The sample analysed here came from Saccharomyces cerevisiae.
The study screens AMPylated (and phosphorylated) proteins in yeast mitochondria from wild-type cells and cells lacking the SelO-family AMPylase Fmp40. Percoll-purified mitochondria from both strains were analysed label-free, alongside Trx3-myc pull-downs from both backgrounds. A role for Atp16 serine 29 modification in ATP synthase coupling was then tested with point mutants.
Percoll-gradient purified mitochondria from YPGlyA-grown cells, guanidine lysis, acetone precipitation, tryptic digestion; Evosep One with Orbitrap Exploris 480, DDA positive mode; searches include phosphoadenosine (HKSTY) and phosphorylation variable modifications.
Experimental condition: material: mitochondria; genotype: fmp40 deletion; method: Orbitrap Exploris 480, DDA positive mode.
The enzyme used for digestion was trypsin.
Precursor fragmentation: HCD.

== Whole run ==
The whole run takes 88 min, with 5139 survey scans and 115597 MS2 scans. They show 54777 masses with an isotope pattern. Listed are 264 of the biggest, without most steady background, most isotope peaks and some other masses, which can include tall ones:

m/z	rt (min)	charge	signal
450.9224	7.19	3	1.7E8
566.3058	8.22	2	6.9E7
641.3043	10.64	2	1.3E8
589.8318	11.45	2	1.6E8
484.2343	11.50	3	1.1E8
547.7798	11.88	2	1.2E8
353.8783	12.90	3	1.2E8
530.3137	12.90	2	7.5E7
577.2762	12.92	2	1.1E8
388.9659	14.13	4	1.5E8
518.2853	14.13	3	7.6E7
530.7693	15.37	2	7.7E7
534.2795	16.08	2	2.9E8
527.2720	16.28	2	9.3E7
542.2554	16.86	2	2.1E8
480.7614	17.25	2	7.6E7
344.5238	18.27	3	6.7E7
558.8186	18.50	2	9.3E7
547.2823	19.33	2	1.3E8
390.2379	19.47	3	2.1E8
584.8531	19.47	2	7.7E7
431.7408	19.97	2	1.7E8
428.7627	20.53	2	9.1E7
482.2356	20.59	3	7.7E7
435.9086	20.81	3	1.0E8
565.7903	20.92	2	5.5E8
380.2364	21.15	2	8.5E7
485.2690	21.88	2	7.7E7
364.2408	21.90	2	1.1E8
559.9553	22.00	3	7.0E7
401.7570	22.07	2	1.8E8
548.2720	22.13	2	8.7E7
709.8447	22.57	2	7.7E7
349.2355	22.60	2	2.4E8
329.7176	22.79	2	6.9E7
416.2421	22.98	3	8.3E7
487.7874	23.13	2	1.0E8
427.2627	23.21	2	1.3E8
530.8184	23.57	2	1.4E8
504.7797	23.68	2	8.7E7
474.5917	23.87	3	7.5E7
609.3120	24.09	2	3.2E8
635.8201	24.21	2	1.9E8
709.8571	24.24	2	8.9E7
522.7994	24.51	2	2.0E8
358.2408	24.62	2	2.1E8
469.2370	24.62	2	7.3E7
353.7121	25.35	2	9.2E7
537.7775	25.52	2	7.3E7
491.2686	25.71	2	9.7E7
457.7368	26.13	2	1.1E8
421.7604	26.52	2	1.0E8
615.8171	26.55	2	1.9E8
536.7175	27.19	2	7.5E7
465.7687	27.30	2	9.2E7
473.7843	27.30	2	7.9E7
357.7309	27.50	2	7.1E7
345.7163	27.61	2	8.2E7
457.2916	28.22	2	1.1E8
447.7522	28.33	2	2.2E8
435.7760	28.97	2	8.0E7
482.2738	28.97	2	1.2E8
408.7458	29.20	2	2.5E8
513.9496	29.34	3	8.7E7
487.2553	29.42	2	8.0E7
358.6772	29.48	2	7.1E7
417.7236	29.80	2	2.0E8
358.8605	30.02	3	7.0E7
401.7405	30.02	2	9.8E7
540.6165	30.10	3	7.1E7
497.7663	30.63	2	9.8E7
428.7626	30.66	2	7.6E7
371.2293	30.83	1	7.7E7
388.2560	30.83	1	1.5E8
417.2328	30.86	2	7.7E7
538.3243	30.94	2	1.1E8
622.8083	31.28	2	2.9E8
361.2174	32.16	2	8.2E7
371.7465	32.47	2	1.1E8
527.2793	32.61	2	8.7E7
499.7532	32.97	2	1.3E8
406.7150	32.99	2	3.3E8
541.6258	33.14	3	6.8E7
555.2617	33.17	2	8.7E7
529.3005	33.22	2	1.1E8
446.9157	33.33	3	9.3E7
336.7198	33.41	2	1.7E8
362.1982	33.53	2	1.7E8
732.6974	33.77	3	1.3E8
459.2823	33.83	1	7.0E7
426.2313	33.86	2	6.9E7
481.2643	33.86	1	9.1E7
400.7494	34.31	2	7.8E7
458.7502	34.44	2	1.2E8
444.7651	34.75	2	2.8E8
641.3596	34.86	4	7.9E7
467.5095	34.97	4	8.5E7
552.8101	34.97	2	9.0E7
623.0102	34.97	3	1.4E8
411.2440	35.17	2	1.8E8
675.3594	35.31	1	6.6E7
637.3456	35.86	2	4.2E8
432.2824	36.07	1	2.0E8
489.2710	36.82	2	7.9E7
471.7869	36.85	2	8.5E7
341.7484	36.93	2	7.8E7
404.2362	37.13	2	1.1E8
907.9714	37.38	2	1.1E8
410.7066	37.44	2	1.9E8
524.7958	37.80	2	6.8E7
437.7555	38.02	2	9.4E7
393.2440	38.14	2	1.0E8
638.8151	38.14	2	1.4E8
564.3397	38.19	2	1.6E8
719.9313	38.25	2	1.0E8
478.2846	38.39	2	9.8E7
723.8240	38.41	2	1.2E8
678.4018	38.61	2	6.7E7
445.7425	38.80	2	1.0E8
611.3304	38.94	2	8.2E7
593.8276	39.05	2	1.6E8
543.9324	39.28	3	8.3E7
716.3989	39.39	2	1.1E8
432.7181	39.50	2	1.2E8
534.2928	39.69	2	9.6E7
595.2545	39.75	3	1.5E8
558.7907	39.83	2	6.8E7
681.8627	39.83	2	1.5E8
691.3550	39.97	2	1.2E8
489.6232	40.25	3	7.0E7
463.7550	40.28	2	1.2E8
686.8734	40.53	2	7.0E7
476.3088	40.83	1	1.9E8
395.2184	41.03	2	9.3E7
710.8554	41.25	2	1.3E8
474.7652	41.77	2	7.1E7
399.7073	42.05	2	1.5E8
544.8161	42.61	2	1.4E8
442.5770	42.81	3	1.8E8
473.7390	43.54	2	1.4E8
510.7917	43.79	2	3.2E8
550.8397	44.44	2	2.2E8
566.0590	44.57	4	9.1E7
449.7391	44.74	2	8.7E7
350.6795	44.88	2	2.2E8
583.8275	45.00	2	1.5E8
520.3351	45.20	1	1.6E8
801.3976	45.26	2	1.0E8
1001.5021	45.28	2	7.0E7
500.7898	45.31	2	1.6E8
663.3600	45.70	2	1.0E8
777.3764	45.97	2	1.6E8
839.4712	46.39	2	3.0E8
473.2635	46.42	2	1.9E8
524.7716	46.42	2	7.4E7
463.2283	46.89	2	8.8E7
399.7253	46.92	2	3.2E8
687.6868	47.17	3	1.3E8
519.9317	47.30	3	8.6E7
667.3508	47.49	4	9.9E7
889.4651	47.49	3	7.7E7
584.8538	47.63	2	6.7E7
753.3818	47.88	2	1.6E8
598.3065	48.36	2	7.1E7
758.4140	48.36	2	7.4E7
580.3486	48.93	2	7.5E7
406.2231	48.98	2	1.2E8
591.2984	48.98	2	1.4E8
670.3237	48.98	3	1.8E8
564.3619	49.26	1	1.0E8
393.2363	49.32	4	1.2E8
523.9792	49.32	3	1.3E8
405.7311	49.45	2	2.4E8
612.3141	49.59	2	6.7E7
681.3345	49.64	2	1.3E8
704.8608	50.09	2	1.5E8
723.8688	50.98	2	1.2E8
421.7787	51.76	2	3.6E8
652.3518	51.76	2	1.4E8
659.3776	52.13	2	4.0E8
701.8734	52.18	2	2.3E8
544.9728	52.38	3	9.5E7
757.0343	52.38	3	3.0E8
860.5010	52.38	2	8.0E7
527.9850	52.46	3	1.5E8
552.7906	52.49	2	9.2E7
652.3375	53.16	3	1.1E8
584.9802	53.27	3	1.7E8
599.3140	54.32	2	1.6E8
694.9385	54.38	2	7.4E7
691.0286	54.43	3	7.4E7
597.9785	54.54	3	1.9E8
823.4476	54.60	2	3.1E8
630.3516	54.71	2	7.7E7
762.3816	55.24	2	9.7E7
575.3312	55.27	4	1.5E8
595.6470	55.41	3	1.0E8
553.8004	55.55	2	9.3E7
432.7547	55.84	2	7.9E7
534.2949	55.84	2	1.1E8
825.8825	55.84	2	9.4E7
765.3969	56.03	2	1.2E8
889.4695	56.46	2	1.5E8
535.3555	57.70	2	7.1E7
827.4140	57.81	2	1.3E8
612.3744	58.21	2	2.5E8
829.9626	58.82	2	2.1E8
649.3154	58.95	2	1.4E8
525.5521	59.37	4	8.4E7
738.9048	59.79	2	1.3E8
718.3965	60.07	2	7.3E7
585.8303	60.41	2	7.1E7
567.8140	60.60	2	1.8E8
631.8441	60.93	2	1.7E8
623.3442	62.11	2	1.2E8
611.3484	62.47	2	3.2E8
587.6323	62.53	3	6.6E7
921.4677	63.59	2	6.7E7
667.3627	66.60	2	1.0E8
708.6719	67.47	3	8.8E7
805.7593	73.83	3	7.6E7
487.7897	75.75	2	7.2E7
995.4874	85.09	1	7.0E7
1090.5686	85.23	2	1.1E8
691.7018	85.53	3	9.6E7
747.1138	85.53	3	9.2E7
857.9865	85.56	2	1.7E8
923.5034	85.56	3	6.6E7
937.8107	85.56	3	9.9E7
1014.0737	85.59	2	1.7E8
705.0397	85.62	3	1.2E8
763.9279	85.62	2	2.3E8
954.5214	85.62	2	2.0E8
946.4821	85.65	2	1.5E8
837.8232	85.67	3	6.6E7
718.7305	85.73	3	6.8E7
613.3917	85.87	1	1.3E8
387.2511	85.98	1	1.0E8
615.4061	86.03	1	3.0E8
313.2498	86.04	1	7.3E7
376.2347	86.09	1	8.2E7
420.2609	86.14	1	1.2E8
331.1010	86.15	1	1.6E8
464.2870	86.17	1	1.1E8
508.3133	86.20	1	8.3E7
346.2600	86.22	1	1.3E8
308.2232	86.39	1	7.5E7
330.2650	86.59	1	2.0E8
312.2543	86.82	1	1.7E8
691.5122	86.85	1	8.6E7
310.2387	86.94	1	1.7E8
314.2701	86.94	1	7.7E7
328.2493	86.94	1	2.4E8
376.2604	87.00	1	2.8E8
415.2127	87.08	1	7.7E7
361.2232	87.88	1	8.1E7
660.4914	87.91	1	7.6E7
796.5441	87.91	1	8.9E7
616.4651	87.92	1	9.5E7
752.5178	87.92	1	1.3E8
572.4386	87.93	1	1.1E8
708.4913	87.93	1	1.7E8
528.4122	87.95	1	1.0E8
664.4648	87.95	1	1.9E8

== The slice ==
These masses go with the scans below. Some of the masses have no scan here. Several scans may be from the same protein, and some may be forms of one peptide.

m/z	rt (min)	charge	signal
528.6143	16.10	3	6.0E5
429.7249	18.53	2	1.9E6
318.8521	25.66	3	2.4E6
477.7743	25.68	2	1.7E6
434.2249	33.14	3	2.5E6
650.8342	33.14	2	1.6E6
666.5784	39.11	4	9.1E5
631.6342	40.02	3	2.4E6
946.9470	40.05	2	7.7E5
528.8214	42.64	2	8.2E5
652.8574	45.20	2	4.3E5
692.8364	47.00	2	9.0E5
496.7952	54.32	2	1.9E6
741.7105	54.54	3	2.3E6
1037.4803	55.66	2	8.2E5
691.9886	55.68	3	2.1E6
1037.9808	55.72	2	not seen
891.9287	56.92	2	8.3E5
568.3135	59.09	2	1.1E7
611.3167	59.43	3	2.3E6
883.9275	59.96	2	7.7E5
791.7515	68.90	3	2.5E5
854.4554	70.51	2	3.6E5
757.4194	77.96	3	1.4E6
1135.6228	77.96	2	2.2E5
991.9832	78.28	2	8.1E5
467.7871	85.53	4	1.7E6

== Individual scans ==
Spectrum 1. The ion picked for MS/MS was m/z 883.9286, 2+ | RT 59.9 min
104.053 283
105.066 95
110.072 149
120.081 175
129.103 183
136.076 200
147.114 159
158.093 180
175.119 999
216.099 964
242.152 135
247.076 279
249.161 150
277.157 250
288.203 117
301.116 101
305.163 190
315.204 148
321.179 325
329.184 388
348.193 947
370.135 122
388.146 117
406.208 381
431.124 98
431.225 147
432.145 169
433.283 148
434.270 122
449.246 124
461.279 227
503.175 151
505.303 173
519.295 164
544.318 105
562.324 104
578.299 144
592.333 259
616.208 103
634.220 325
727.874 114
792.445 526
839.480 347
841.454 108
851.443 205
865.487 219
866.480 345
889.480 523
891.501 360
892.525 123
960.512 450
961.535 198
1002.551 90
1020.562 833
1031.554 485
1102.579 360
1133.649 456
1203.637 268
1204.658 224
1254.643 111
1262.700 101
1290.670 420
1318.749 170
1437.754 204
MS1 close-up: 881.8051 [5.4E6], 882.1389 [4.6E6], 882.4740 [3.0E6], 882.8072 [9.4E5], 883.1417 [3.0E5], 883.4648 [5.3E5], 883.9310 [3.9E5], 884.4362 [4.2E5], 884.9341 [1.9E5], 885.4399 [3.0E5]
Peak annotations:
* 147.11 = y1
* 321.18 = y3
* 505.30 = y5
* 592.33 = y6
* 792.45 = y8
* 1020.56 = y10
* 1133.65 = y11
* 247.08 = b2
* 634.22 = b7
* 129.10 = y1-18
* 1002.55 = y10-18
* 431.12 = b4-18
* 616.21 = b7-18
* 242.15 = internal GAI
* 301.12 = internal DGGA
* 104.05 = immonium M
Assignment: MDSDGGAIEVSLSAISSK, probability 99%

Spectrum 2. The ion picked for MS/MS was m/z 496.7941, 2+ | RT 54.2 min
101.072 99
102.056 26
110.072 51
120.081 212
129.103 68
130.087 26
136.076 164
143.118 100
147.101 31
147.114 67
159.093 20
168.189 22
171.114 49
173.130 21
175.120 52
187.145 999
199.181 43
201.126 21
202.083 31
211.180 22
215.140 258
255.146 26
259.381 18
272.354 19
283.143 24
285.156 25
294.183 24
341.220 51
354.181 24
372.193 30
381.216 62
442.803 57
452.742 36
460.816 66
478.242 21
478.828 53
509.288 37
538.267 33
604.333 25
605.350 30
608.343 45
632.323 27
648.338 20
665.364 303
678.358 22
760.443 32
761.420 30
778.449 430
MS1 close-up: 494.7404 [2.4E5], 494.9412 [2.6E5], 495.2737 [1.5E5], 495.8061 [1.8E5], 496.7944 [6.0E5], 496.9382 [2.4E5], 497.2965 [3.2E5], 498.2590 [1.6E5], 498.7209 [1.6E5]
Peak annotations:
* 147.11 = y1
* 294.18 = y2
* 381.22 = y3
* 608.34 = y5
* 665.36 = y6
* 778.45 = y7
* 215.14 = b2
* 129.10 = y1-18
* 130.09 = y1-17
* 648.34 = y6-17
* 760.44 = y7-18
* 761.42 = y7-17
* 187.15 = a2
* 143.12 = internal LG-28
* 171.11 = internal LG
* 202.08 = internal NS
* 285.16 = internal GLN
* 120.08 = immonium F
Assignment: TLLGLNSFK, probability 99%

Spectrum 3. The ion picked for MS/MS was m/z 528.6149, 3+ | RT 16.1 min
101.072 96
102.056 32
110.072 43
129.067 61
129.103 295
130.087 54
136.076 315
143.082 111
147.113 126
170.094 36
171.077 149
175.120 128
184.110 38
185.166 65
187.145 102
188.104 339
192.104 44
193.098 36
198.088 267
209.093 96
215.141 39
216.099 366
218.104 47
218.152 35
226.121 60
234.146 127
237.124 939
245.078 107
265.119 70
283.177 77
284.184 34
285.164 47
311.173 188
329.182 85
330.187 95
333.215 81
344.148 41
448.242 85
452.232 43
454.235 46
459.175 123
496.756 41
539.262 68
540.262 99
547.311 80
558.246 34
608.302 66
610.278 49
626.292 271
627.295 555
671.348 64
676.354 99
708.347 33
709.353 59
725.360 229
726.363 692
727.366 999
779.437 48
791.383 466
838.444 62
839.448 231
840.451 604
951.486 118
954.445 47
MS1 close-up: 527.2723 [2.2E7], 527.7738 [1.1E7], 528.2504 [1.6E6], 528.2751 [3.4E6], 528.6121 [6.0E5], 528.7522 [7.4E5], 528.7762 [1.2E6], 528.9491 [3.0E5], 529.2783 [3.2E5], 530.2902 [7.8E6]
Peak annotations:
* 147.11 = y1
* 779.44 = y6
* 671.35 = y11^2
* 454.24 = b4
* 129.10 = y1-18
* 130.09 = y1-17
* 226.12 = b2-17
* 101.07 = immonium Q
* 102.06 = immonium E
* 110.07 = immonium H
* 136.08 = immonium Y
Assignment: NKPNDHVLQVYEK, probability 90%
Further peaks fit a co-eluting peptide: TYDEVDVSK, charge 2, m/z 528.25; its peaks: y2 234.15, b2 265.12, y3 333.22, y4 448.24, y5 547.31, y6 676.35, y7 791.38, y8 954.45

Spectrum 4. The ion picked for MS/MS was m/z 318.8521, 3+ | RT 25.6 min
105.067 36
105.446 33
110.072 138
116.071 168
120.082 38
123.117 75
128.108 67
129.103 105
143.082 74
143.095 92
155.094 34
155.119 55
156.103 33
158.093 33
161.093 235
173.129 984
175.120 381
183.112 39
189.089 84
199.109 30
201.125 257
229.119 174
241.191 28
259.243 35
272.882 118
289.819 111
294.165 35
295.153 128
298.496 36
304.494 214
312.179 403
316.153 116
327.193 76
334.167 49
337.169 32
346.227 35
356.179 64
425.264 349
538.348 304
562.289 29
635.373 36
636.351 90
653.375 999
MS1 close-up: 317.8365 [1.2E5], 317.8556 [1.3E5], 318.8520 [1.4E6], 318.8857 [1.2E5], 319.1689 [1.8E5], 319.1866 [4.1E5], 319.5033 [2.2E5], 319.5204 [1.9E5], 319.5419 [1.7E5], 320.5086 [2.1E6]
Peak annotations:
* 175.12 = y1
* 312.18 = y2
* 425.26 = y3
* 538.35 = y4
* 653.38 = y5
* 327.19 = y5^2
* 189.09 = b2
* 158.09 = y1-17
* 295.15 = y2-17
* 636.35 = y5-17
* 161.09 = a2
* 173.13 = internal SI-28
* 183.11 = internal SI-18
* 201.13 = internal SI
* 229.12 = internal ID
* 316.15 = internal SID
* 110.07 = immonium H
Assignment: TSIDLIHR, probability 99%

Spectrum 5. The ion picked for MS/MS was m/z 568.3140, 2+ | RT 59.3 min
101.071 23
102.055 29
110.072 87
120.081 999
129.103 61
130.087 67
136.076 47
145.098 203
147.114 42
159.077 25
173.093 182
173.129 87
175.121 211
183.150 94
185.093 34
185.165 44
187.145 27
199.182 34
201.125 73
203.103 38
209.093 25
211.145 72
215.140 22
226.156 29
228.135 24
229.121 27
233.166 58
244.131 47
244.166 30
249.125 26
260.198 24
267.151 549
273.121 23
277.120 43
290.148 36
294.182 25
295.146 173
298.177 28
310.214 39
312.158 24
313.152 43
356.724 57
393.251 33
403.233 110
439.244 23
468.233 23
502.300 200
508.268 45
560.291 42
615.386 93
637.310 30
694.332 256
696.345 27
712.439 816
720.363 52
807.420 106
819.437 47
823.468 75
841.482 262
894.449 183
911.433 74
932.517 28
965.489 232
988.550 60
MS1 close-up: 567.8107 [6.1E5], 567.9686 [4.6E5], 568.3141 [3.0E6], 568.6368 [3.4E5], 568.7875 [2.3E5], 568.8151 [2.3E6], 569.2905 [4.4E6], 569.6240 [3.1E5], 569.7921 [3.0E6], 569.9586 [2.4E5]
Peak annotations:
* 175.12 = y1
* 290.15 = y2
* 403.23 = y3
* 502.30 = y4
* 615.39 = y5
* 712.44 = y6
* 356.72 = y6^2
* 841.48 = y7
* 988.55 = y8
* 295.15 = b2
* 273.12 = y2-17
* 823.47 = y7-18
* 267.15 = a2
* 183.15 = internal PI-28
* 201.13 = internal ID-28
* 211.15 = internal PI
* 229.12 = internal ID
* 249.13 = internal FE-28
* 277.12 = internal FE
* 310.21 = internal PIV
* 102.06 = immonium E
* 120.08 = immonium F
Assignment: FFEPIVIDR, probability 99%

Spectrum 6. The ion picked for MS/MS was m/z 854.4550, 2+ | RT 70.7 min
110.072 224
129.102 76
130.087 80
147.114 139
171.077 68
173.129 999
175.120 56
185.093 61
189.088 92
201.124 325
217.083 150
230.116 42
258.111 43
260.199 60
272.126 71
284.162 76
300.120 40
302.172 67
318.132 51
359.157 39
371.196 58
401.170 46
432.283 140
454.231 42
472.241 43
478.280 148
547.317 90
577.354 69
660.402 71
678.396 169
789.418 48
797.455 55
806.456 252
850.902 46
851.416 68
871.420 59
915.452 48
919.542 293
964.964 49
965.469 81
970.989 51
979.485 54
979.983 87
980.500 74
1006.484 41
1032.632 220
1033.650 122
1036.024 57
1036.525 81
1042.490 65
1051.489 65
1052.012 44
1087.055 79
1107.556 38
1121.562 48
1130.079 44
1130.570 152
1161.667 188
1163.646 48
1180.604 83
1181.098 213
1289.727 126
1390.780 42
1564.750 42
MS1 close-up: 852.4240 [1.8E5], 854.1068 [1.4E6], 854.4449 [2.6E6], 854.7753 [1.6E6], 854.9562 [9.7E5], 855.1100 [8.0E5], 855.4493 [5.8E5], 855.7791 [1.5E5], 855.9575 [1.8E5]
Peak annotations:
* 175.12 = y1
* 478.28 = y4
* 577.35 = y5
* 678.40 = y6
* 806.46 = y7
* 919.54 = y8
* 1032.63 = y9
* 1161.67 = y10
* 1289.73 = y11
* 1390.78 = y12
* 217.08 = b2
* 318.13 = b3
* 300.12 = b3-18
* 401.17 = b4-18
* 189.09 = a2
* 359.16 = internal TQE
* 371.20 = internal QEL
* 472.24 = internal TQEL
Assignment: SETTQELLQTVGFVR, probability 99%

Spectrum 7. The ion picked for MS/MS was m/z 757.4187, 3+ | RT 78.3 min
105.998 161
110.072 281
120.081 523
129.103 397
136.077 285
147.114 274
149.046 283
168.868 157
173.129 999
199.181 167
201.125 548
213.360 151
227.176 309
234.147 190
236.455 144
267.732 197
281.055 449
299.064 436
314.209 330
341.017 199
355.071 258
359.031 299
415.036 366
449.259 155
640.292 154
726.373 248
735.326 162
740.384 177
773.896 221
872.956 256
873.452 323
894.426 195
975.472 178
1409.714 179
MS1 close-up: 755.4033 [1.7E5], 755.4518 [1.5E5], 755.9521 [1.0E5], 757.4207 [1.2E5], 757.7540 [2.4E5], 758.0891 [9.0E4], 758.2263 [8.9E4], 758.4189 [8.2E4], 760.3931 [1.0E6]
Peak annotations:
* 147.11 = y1
* 234.15 = y2
* 726.37 = y6
* 1409.71 = y12
* 773.90 = y13^2
* 872.96 = y15^2
* 201.13 = b2
* 314.21 = b3
* 129.10 = y1-18
* 173.13 = a2
* 110.07 = immonium H
* 136.08 = immonium Y
* 873.45 = y15^2 iso1
Assignment: SIILVPTHELVDQVYETVSK, probability 90%

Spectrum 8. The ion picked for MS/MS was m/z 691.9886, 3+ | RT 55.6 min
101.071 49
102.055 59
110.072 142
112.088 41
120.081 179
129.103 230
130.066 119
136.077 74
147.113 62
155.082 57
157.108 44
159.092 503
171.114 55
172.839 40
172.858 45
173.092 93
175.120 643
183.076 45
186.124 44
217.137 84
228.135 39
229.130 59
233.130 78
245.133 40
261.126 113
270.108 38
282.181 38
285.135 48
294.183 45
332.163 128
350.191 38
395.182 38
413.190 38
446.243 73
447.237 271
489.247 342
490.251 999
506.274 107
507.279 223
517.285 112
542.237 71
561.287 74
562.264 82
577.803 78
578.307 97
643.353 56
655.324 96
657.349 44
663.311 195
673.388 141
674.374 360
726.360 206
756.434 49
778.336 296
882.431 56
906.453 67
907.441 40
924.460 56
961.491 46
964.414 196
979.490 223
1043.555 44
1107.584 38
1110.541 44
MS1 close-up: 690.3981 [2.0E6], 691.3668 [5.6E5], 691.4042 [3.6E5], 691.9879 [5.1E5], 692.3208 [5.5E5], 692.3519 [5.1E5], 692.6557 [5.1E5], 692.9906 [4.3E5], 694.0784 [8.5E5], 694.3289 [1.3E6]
Peak annotations:
* 175.12 = y1
* 447.24 = y4
* 562.26 = y5
* 663.31 = y6
* 332.16 = y6^2
* 778.34 = y7
* 964.41 = y8
* 285.14 = b2
* 413.19 = b3
* 542.24 = b4
* 655.32 = b5
* 726.36 = b6
* 924.46 = b8
* 1110.54 = b9
* 157.11 = y1-18
* 395.18 = b3-18
* 906.45 = b8-18
* 907.44 = b8-17
* 282.18 = internal LAP
* 101.07 = immonium Q
* 102.06 = immonium E
* 110.07 = immonium H
* 112.09 = immonium R-17
* 120.08 = immonium F
* 159.09 = immonium W
Assignment: HFQELAPTWWDTDGSQR, probability 99%

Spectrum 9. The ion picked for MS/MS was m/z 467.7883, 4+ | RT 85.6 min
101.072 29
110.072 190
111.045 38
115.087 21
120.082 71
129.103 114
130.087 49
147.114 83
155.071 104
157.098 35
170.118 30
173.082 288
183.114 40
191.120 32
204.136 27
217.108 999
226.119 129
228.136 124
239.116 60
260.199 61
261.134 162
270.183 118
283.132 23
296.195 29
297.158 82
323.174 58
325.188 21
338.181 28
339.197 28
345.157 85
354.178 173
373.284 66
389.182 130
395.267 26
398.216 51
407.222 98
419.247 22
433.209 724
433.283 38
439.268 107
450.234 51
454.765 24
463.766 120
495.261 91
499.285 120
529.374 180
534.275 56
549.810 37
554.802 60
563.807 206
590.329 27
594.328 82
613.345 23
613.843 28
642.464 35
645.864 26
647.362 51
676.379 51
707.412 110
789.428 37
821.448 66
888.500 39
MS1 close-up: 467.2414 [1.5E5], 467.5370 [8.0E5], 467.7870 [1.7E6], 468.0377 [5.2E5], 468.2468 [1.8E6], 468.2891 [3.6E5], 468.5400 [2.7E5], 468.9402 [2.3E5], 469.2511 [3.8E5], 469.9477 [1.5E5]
Peak annotations:
* 147.11 = y1
* 260.20 = y2
* 373.28 = y3
* 529.37 = y5
* 642.46 = y6
* 239.12 = b2
* 338.18 = b3
* 676.38 = b6
* 407.22 = b7^2
* 463.77 = b8^2
* 499.29 = b9^2
* 563.81 = b10^2
* 613.35 = b11^2
* 129.10 = y1-18
* 130.09 = y1-17
* 398.22 = b7-18^2
* 454.77 = b8-18^2
* 554.80 = b10-18^2
* 270.18 = internal VIG
* 101.07 = immonium Q
* 110.07 = immonium H
* 613.84 = b11^2 iso1
Assignment: HTVPIQHLAEVIGVLLK picked at isotope +1, probability 99%

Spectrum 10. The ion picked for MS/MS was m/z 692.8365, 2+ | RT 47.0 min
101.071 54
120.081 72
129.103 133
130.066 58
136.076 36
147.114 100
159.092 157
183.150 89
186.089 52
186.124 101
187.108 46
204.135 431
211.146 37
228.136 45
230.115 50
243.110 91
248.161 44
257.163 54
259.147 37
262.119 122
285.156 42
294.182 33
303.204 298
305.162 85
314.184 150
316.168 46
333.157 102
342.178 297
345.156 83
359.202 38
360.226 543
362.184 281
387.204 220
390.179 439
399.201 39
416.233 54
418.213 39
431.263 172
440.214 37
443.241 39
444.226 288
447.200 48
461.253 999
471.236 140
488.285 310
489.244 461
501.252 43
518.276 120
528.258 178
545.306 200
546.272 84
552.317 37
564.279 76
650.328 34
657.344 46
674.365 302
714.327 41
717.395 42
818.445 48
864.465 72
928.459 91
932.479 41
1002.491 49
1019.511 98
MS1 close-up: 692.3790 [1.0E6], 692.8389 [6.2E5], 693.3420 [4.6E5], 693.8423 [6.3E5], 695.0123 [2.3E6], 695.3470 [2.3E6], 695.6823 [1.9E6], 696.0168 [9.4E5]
Peak annotations:
* 714.33 = y5
* 928.46 = y7
* 359.20 = y3-64
* 650.33 = y5-64
* 101.07 = immonium Q
* 136.08 = immonium Y
Assignment: DMPITIYQM[+15.9949]TR, probability 60%

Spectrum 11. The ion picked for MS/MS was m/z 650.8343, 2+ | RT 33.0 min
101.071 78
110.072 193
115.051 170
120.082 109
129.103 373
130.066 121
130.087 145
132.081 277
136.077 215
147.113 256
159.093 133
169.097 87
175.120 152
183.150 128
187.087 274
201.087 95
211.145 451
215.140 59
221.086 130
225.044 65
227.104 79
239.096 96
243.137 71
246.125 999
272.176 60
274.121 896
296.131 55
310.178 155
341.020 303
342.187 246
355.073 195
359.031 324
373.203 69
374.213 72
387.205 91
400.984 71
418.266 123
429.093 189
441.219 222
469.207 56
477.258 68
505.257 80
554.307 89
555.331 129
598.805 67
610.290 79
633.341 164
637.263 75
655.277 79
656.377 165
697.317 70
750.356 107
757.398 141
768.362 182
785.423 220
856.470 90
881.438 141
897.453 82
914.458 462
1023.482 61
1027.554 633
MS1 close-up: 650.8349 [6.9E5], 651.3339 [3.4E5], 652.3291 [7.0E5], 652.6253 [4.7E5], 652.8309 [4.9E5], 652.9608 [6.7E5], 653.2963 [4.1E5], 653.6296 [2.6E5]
Peak annotations:
* 147.11 = y1
* 418.27 = y4
* 555.33 = y5
* 656.38 = y6
* 785.42 = y7
* 914.46 = y8
* 1027.55 = y9
* 274.12 = b2
* 387.21 = b3
* 129.10 = y1-18
* 130.09 = y1-17
* 897.45 = y8-17
* 598.81 = y10-17^2
* 246.13 = a2
* 215.14 = internal LE-28
* 243.14 = internal LE
* 110.07 = immonium H
* 159.09 = immonium W
Assignment: SWLEETHSAIK, probability 99%

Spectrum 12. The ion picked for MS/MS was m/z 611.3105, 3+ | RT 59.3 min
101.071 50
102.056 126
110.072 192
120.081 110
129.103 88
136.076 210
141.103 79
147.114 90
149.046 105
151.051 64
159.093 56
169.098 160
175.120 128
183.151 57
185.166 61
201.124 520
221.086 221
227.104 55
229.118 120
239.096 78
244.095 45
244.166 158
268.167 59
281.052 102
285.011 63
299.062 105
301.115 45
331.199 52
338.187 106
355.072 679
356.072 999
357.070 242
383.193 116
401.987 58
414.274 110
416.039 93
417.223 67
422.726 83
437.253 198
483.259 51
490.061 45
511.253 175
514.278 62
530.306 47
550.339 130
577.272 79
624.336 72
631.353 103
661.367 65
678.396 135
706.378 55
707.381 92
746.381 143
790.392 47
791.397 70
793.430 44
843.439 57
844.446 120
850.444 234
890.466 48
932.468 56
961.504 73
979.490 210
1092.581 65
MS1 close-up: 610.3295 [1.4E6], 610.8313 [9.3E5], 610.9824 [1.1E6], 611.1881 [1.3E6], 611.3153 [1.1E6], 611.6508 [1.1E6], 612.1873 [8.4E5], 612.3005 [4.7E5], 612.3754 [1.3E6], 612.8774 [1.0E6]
Peak annotations:
* 147.11 = y1
* 244.17 = y4^2
* 129.10 = y1-18
* 102.06 = immonium E
* 136.08 = immonium Y
Assignment: TDIPIPEYDEDGNLLK, probability 60%

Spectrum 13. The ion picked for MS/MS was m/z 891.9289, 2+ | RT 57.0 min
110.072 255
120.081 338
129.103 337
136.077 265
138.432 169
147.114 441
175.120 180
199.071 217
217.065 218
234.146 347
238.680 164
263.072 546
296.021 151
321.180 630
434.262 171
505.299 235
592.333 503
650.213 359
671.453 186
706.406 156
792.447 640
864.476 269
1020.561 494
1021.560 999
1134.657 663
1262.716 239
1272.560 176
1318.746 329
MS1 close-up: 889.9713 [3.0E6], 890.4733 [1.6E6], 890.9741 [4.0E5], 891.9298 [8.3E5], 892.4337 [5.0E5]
Compared with scan 1, the neutral mass is about 16.00 Da heavier. The peaks in common include that scan's y1, y3, y5, y6, y8 and y10. Shifted by that mass: scan 1's b2 to 263.07, b7 to 650.21.
Peak annotations:
* 147.11 = y1
* 234.15 = y2
* 321.18 = y3
* 434.26 = y4
* 505.30 = y5
* 592.33 = y6
* 792.45 = y8
* 1020.56 = y10
* 1318.75 = y14
* 263.07 = b2
* 650.21 = b7
* 129.10 = y1-18
* 199.07 = b2-64
Assignment: M[+15.9949]DSDGGAIEVSLSAISSK, probability 99%

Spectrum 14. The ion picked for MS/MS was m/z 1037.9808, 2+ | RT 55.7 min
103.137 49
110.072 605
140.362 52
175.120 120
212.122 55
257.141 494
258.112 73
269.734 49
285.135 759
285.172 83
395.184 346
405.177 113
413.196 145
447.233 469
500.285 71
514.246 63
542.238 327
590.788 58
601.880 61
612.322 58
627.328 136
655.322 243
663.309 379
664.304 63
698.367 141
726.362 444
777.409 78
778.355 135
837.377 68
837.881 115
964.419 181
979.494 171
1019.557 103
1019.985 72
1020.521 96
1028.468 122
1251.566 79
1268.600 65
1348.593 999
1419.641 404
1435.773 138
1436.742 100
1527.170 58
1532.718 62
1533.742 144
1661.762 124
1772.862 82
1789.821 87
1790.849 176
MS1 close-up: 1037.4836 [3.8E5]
Peak annotations:
* 175.12 = y1
* 447.23 = y4
* 663.31 = y6
* 964.42 = y8
* 1348.59 = y11
* 1419.64 = y12
* 1532.72 = y13
* 1661.76 = y14
* 1789.82 = y15
* 285.14 = b2
* 413.20 = b3
* 542.24 = b4
* 655.32 = b5
* 726.36 = b6
* 395.18 = b3-18
* 257.14 = a2
* 514.25 = a4
* 627.33 = a5
* 698.37 = a6
* 1028.47 = p-18^2
* 405.18 = internal FQE
* 110.07 = immonium H
Assignment: HFQELAPTWWDTDGSQR picked at isotope +1, probability 99%

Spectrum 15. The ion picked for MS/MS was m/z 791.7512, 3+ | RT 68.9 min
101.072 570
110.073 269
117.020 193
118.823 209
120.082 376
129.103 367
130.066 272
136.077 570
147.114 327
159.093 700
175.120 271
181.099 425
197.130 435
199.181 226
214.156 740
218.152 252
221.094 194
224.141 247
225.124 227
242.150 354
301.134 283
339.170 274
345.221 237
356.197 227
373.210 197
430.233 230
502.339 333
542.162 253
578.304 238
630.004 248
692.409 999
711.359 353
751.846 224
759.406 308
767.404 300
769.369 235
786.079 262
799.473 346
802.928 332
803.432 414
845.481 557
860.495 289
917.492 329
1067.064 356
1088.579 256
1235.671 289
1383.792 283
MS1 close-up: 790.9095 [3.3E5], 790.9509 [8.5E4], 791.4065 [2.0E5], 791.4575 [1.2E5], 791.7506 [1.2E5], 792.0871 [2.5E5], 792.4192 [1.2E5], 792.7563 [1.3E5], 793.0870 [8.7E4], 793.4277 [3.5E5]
Peak annotations:
* 175.12 = y1
* 502.34 = y4
* 845.48 = y7
* 767.40 = y13^2
* 802.93 = y14^2
* 242.15 = b2
* 356.20 = b3
* 224.14 = b2-18
* 225.12 = b2-17
* 339.17 = b3-17
* 101.07 = a1
* 214.16 = a2
* 786.08 = p-17^3
* 159.09 = immonium W
* 803.43 = y14^2 iso1
Assignment: QLNWNLALNAM[+15.9949]DKDIDLTLR, probability 90%

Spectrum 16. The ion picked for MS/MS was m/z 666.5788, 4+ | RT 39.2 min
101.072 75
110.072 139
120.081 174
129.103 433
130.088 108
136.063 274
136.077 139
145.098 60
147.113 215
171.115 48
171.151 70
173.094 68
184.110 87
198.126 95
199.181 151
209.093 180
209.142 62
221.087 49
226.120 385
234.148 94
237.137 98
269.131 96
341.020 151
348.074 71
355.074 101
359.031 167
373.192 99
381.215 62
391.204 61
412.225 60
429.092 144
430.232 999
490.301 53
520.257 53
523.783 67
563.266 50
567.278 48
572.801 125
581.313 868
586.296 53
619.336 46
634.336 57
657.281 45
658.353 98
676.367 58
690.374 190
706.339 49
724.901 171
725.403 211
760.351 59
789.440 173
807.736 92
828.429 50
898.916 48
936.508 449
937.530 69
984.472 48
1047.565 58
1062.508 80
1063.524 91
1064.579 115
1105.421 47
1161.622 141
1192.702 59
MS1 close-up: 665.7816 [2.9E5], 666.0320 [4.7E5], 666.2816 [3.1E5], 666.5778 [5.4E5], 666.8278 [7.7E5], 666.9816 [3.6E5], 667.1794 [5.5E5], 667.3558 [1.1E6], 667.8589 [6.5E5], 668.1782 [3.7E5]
Peak annotations:
* 147.11 = y1
* 234.15 = y2
* 381.22 = y3
* 706.34 = b6
* 129.10 = y1-18
* 130.09 = y1-17
* 226.12 = b2-17
* 101.07 = immonium Q
* 110.07 = immonium H
* 120.08 = immonium F
* 136.08 = immonium Y
Assignment: NKPNDHVLQVYEKDNEDIMFSK, probability 60%

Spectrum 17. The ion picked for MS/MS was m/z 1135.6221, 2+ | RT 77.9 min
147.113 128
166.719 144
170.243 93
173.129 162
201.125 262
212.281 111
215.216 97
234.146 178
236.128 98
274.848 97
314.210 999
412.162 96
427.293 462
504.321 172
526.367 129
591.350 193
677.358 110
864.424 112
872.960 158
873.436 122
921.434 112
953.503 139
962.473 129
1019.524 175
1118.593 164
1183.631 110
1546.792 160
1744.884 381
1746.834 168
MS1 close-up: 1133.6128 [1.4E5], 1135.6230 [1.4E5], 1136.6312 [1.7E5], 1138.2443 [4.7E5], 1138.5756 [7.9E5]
Same neutral mass as scan 7, in a different charge state and at about the same time. Shared peaks include scan 7's b2, b3, y1, y2 and y15^2.
Peak annotations:
* 147.11 = y1
* 234.15 = y2
* 953.50 = y8
* 1546.79 = y13
* 1744.88 = y15
* 872.96 = y15^2
* 201.13 = b2
* 314.21 = b3
* 427.29 = b4
* 526.37 = b5
* 864.42 = y15-17^2
* 173.13 = a2
Assignment: SIILVPTHELVDQVYETVSK, probability 90%

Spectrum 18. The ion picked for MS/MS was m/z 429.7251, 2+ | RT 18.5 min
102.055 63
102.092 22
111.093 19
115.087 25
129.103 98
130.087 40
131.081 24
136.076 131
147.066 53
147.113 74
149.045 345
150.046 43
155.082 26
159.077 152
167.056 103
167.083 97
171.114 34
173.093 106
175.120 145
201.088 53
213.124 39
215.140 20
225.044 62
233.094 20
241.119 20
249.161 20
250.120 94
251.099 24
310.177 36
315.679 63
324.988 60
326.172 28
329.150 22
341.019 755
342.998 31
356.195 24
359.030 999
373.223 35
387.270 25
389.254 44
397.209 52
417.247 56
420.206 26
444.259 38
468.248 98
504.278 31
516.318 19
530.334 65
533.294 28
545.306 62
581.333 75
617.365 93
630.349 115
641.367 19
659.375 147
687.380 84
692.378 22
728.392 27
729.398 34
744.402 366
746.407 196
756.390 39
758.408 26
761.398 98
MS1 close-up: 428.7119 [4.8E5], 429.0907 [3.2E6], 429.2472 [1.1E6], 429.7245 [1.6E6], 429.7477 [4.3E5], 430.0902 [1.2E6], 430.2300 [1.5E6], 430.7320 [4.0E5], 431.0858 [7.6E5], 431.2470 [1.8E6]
Peak annotations:
* 147.11 = y1
* 310.18 = y2
* 397.21 = y3
* 468.25 = y4
* 581.33 = y5
* 744.40 = y6
* 129.10 = y1-18
* 130.09 = y1-17
* 250.12 = a2
* 136.08 = immonium Y
Assignment: NYIASYK, probability 99%

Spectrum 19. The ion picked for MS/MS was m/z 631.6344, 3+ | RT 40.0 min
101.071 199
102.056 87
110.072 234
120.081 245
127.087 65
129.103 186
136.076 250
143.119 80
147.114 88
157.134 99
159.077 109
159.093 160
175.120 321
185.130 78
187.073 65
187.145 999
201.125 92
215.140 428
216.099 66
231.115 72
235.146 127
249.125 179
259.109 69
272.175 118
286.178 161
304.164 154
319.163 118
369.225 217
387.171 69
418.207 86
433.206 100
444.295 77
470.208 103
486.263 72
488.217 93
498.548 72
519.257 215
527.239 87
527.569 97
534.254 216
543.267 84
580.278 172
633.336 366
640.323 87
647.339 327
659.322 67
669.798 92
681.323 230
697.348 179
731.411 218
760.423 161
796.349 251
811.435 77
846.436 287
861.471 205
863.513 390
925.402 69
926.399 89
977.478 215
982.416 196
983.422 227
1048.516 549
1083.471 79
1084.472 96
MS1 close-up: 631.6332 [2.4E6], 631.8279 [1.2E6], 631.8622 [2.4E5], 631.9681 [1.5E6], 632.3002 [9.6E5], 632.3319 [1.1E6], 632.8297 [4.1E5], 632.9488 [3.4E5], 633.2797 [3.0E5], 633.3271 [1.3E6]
Peak annotations:
* 175.12 = y1
* 304.16 = y2
* 433.21 = y3
* 580.28 = y4
* 681.32 = y5
* 796.35 = y6
* 925.40 = y7
* 982.42 = y8
* 1083.47 = y9
* 527.24 = b5
* 640.32 = b6
* 697.35 = b7
* 102.06 = immonium E
* 110.07 = immonium H
* 120.08 = immonium F
* 983.42 = y8 iso1
* 1084.47 = y9 iso1
Assignment: FGHNAIGLTGEDTFEER, probability 99%

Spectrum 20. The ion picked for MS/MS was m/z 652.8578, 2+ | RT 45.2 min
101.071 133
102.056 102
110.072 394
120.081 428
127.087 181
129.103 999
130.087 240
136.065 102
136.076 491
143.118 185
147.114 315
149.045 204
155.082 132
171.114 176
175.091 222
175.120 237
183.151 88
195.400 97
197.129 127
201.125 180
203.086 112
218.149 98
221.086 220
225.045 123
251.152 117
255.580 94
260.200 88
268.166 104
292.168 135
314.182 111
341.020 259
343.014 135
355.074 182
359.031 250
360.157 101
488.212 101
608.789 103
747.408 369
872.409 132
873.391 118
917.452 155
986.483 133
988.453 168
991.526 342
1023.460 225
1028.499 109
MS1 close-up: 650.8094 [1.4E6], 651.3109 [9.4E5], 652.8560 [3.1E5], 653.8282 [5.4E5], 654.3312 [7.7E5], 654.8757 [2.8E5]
Peak annotations:
* 147.11 = y1
* 260.20 = y2
* 747.41 = y6
* 991.53 = y8
* 314.18 = b3
* 917.45 = b8
* 129.10 = y1-18
* 130.09 = y1-17
* 1028.50 = b9-17
* 360.16 = internal PFD
* 488.21 = internal PFDQ
* 101.07 = immonium Q
* 120.08 = immonium F
Assignment: KGQPFPFDQLK, probability 99%

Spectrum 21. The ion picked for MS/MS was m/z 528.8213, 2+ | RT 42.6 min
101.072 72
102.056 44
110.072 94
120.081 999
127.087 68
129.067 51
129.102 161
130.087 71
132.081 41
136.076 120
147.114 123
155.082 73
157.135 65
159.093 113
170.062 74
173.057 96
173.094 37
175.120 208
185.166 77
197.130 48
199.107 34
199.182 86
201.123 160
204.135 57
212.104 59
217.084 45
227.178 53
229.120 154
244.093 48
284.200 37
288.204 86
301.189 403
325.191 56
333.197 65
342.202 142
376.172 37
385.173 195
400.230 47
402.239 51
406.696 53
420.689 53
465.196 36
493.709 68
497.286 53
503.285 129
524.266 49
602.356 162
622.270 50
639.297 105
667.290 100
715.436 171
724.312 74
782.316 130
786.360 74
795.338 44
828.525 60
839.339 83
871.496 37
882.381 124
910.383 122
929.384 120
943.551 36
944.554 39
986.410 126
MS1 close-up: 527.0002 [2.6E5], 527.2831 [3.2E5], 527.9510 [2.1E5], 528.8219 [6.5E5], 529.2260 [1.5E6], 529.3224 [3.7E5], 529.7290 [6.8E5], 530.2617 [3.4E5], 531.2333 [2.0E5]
Peak annotations:
* 147.11 = y1
* 204.14 = y2
* 301.19 = y3
* 402.24 = y4
* 503.29 = y5
* 602.36 = y6
* 715.44 = y7
* 828.53 = y8
* 943.55 = y9
* 229.12 = b2
* 342.20 = b3
* 129.10 = y1-18
* 130.09 = y1-17
* 201.12 = a2
* 944.55 = y9 iso1
Assignment: IDILVTTPGK, probability 99%

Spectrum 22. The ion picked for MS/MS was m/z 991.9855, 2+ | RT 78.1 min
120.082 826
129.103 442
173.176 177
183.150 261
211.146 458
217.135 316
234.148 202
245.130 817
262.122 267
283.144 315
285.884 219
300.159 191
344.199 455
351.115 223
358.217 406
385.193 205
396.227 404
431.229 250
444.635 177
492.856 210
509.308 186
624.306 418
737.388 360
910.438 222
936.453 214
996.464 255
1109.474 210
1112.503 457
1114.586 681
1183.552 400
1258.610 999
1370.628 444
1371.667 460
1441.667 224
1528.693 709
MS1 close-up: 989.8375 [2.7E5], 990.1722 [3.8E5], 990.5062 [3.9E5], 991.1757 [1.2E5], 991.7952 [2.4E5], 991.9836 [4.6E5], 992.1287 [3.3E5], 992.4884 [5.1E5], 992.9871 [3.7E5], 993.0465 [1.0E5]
Peak annotations:
* 234.15 = y2
* 624.31 = y6
* 737.39 = y7
* 211.15 = b2
* 358.22 = b3
* 129.10 = y1-18
* 183.15 = a2
* 344.20 = internal PFV
* 120.08 = immonium F
Assignment: IPFVSAWADSGDIGGEFSK, probability 90%

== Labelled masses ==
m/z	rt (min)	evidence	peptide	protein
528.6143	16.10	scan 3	NKPNDHVLQVYEK	AIM10
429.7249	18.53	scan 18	NYIASYK	AIM10
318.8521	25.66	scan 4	TSIDLIHR	MRH4
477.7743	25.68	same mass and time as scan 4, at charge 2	TSIDLIHR	MRH4
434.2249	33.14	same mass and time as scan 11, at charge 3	SWLEETHSAIK	MRH4
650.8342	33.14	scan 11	SWLEETHSAIK	MRH4
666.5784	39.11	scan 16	NKPNDHVLQVYEKDNEDIMFSK (uncertain)	AIM10, if the peptide is right
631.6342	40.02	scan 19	FGHNAIGLTGEDTFEER	MRH4
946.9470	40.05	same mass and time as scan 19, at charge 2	FGHNAIGLTGEDTFEER	MRH4
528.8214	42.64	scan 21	IDILVTTPGK	MRH4
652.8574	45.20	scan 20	KGQPFPFDQLK	HYR1
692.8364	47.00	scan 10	DMPITIYQM[+15.9949]TR (uncertain)	AIM10, if the peptide is right
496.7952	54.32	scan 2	TLLGLNSFK	MRH4
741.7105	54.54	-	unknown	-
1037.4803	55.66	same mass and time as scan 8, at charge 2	HFQELAPTWWDTDGSQR	COQ3
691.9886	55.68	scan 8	HFQELAPTWWDTDGSQR	COQ3
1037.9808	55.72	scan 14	HFQELAPTWWDTDGSQR picked at isotope +1	COQ3
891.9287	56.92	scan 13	M[+15.9949]DSDGGAIEVSLSAISSK	AIM10
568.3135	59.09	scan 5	FFEPIVIDR	ECM19
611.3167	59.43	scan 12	TDIPIPEYDEDGNLLK (uncertain)	ECM19, if the peptide is right
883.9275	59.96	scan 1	MDSDGGAIEVSLSAISSK	AIM10
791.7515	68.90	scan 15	QLNWNLALNAM[+15.9949]DKDIDLTLR	AIM10
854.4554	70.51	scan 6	SETTQELLQTVGFVR	AIM10
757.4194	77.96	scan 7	SIILVPTHELVDQVYETVSK	MRH4
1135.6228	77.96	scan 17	SIILVPTHELVDQVYETVSK	MRH4
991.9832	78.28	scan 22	IPFVSAWADSGDIGGEFSK	AIM10
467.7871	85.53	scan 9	HTVPIQHLAEVIGVLLK picked at isotope +1	AIM10

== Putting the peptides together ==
- Scans 1, 3, 6, 9, 13, 15, 18 and 22: 7 peptides of Probable proline--tRNA ligase, mitochondrial (AIM10, P39965). These scans cover residues 26-40, 68-85, 126-132, 196-214, 279-311 and 558-574 of its 576 residues. Scans 10 and 16 may belong here too.
- Scans 2, 4, 7, 11, 17, 19 and 21: 6 peptides of ATP-dependent RNA helicase MRH4, mitochondrial (MRH4, P53166). These scans cover residues 204-223, 226-234, 252-261, 296-306, 412-428 and 515-522 of its 561 residues.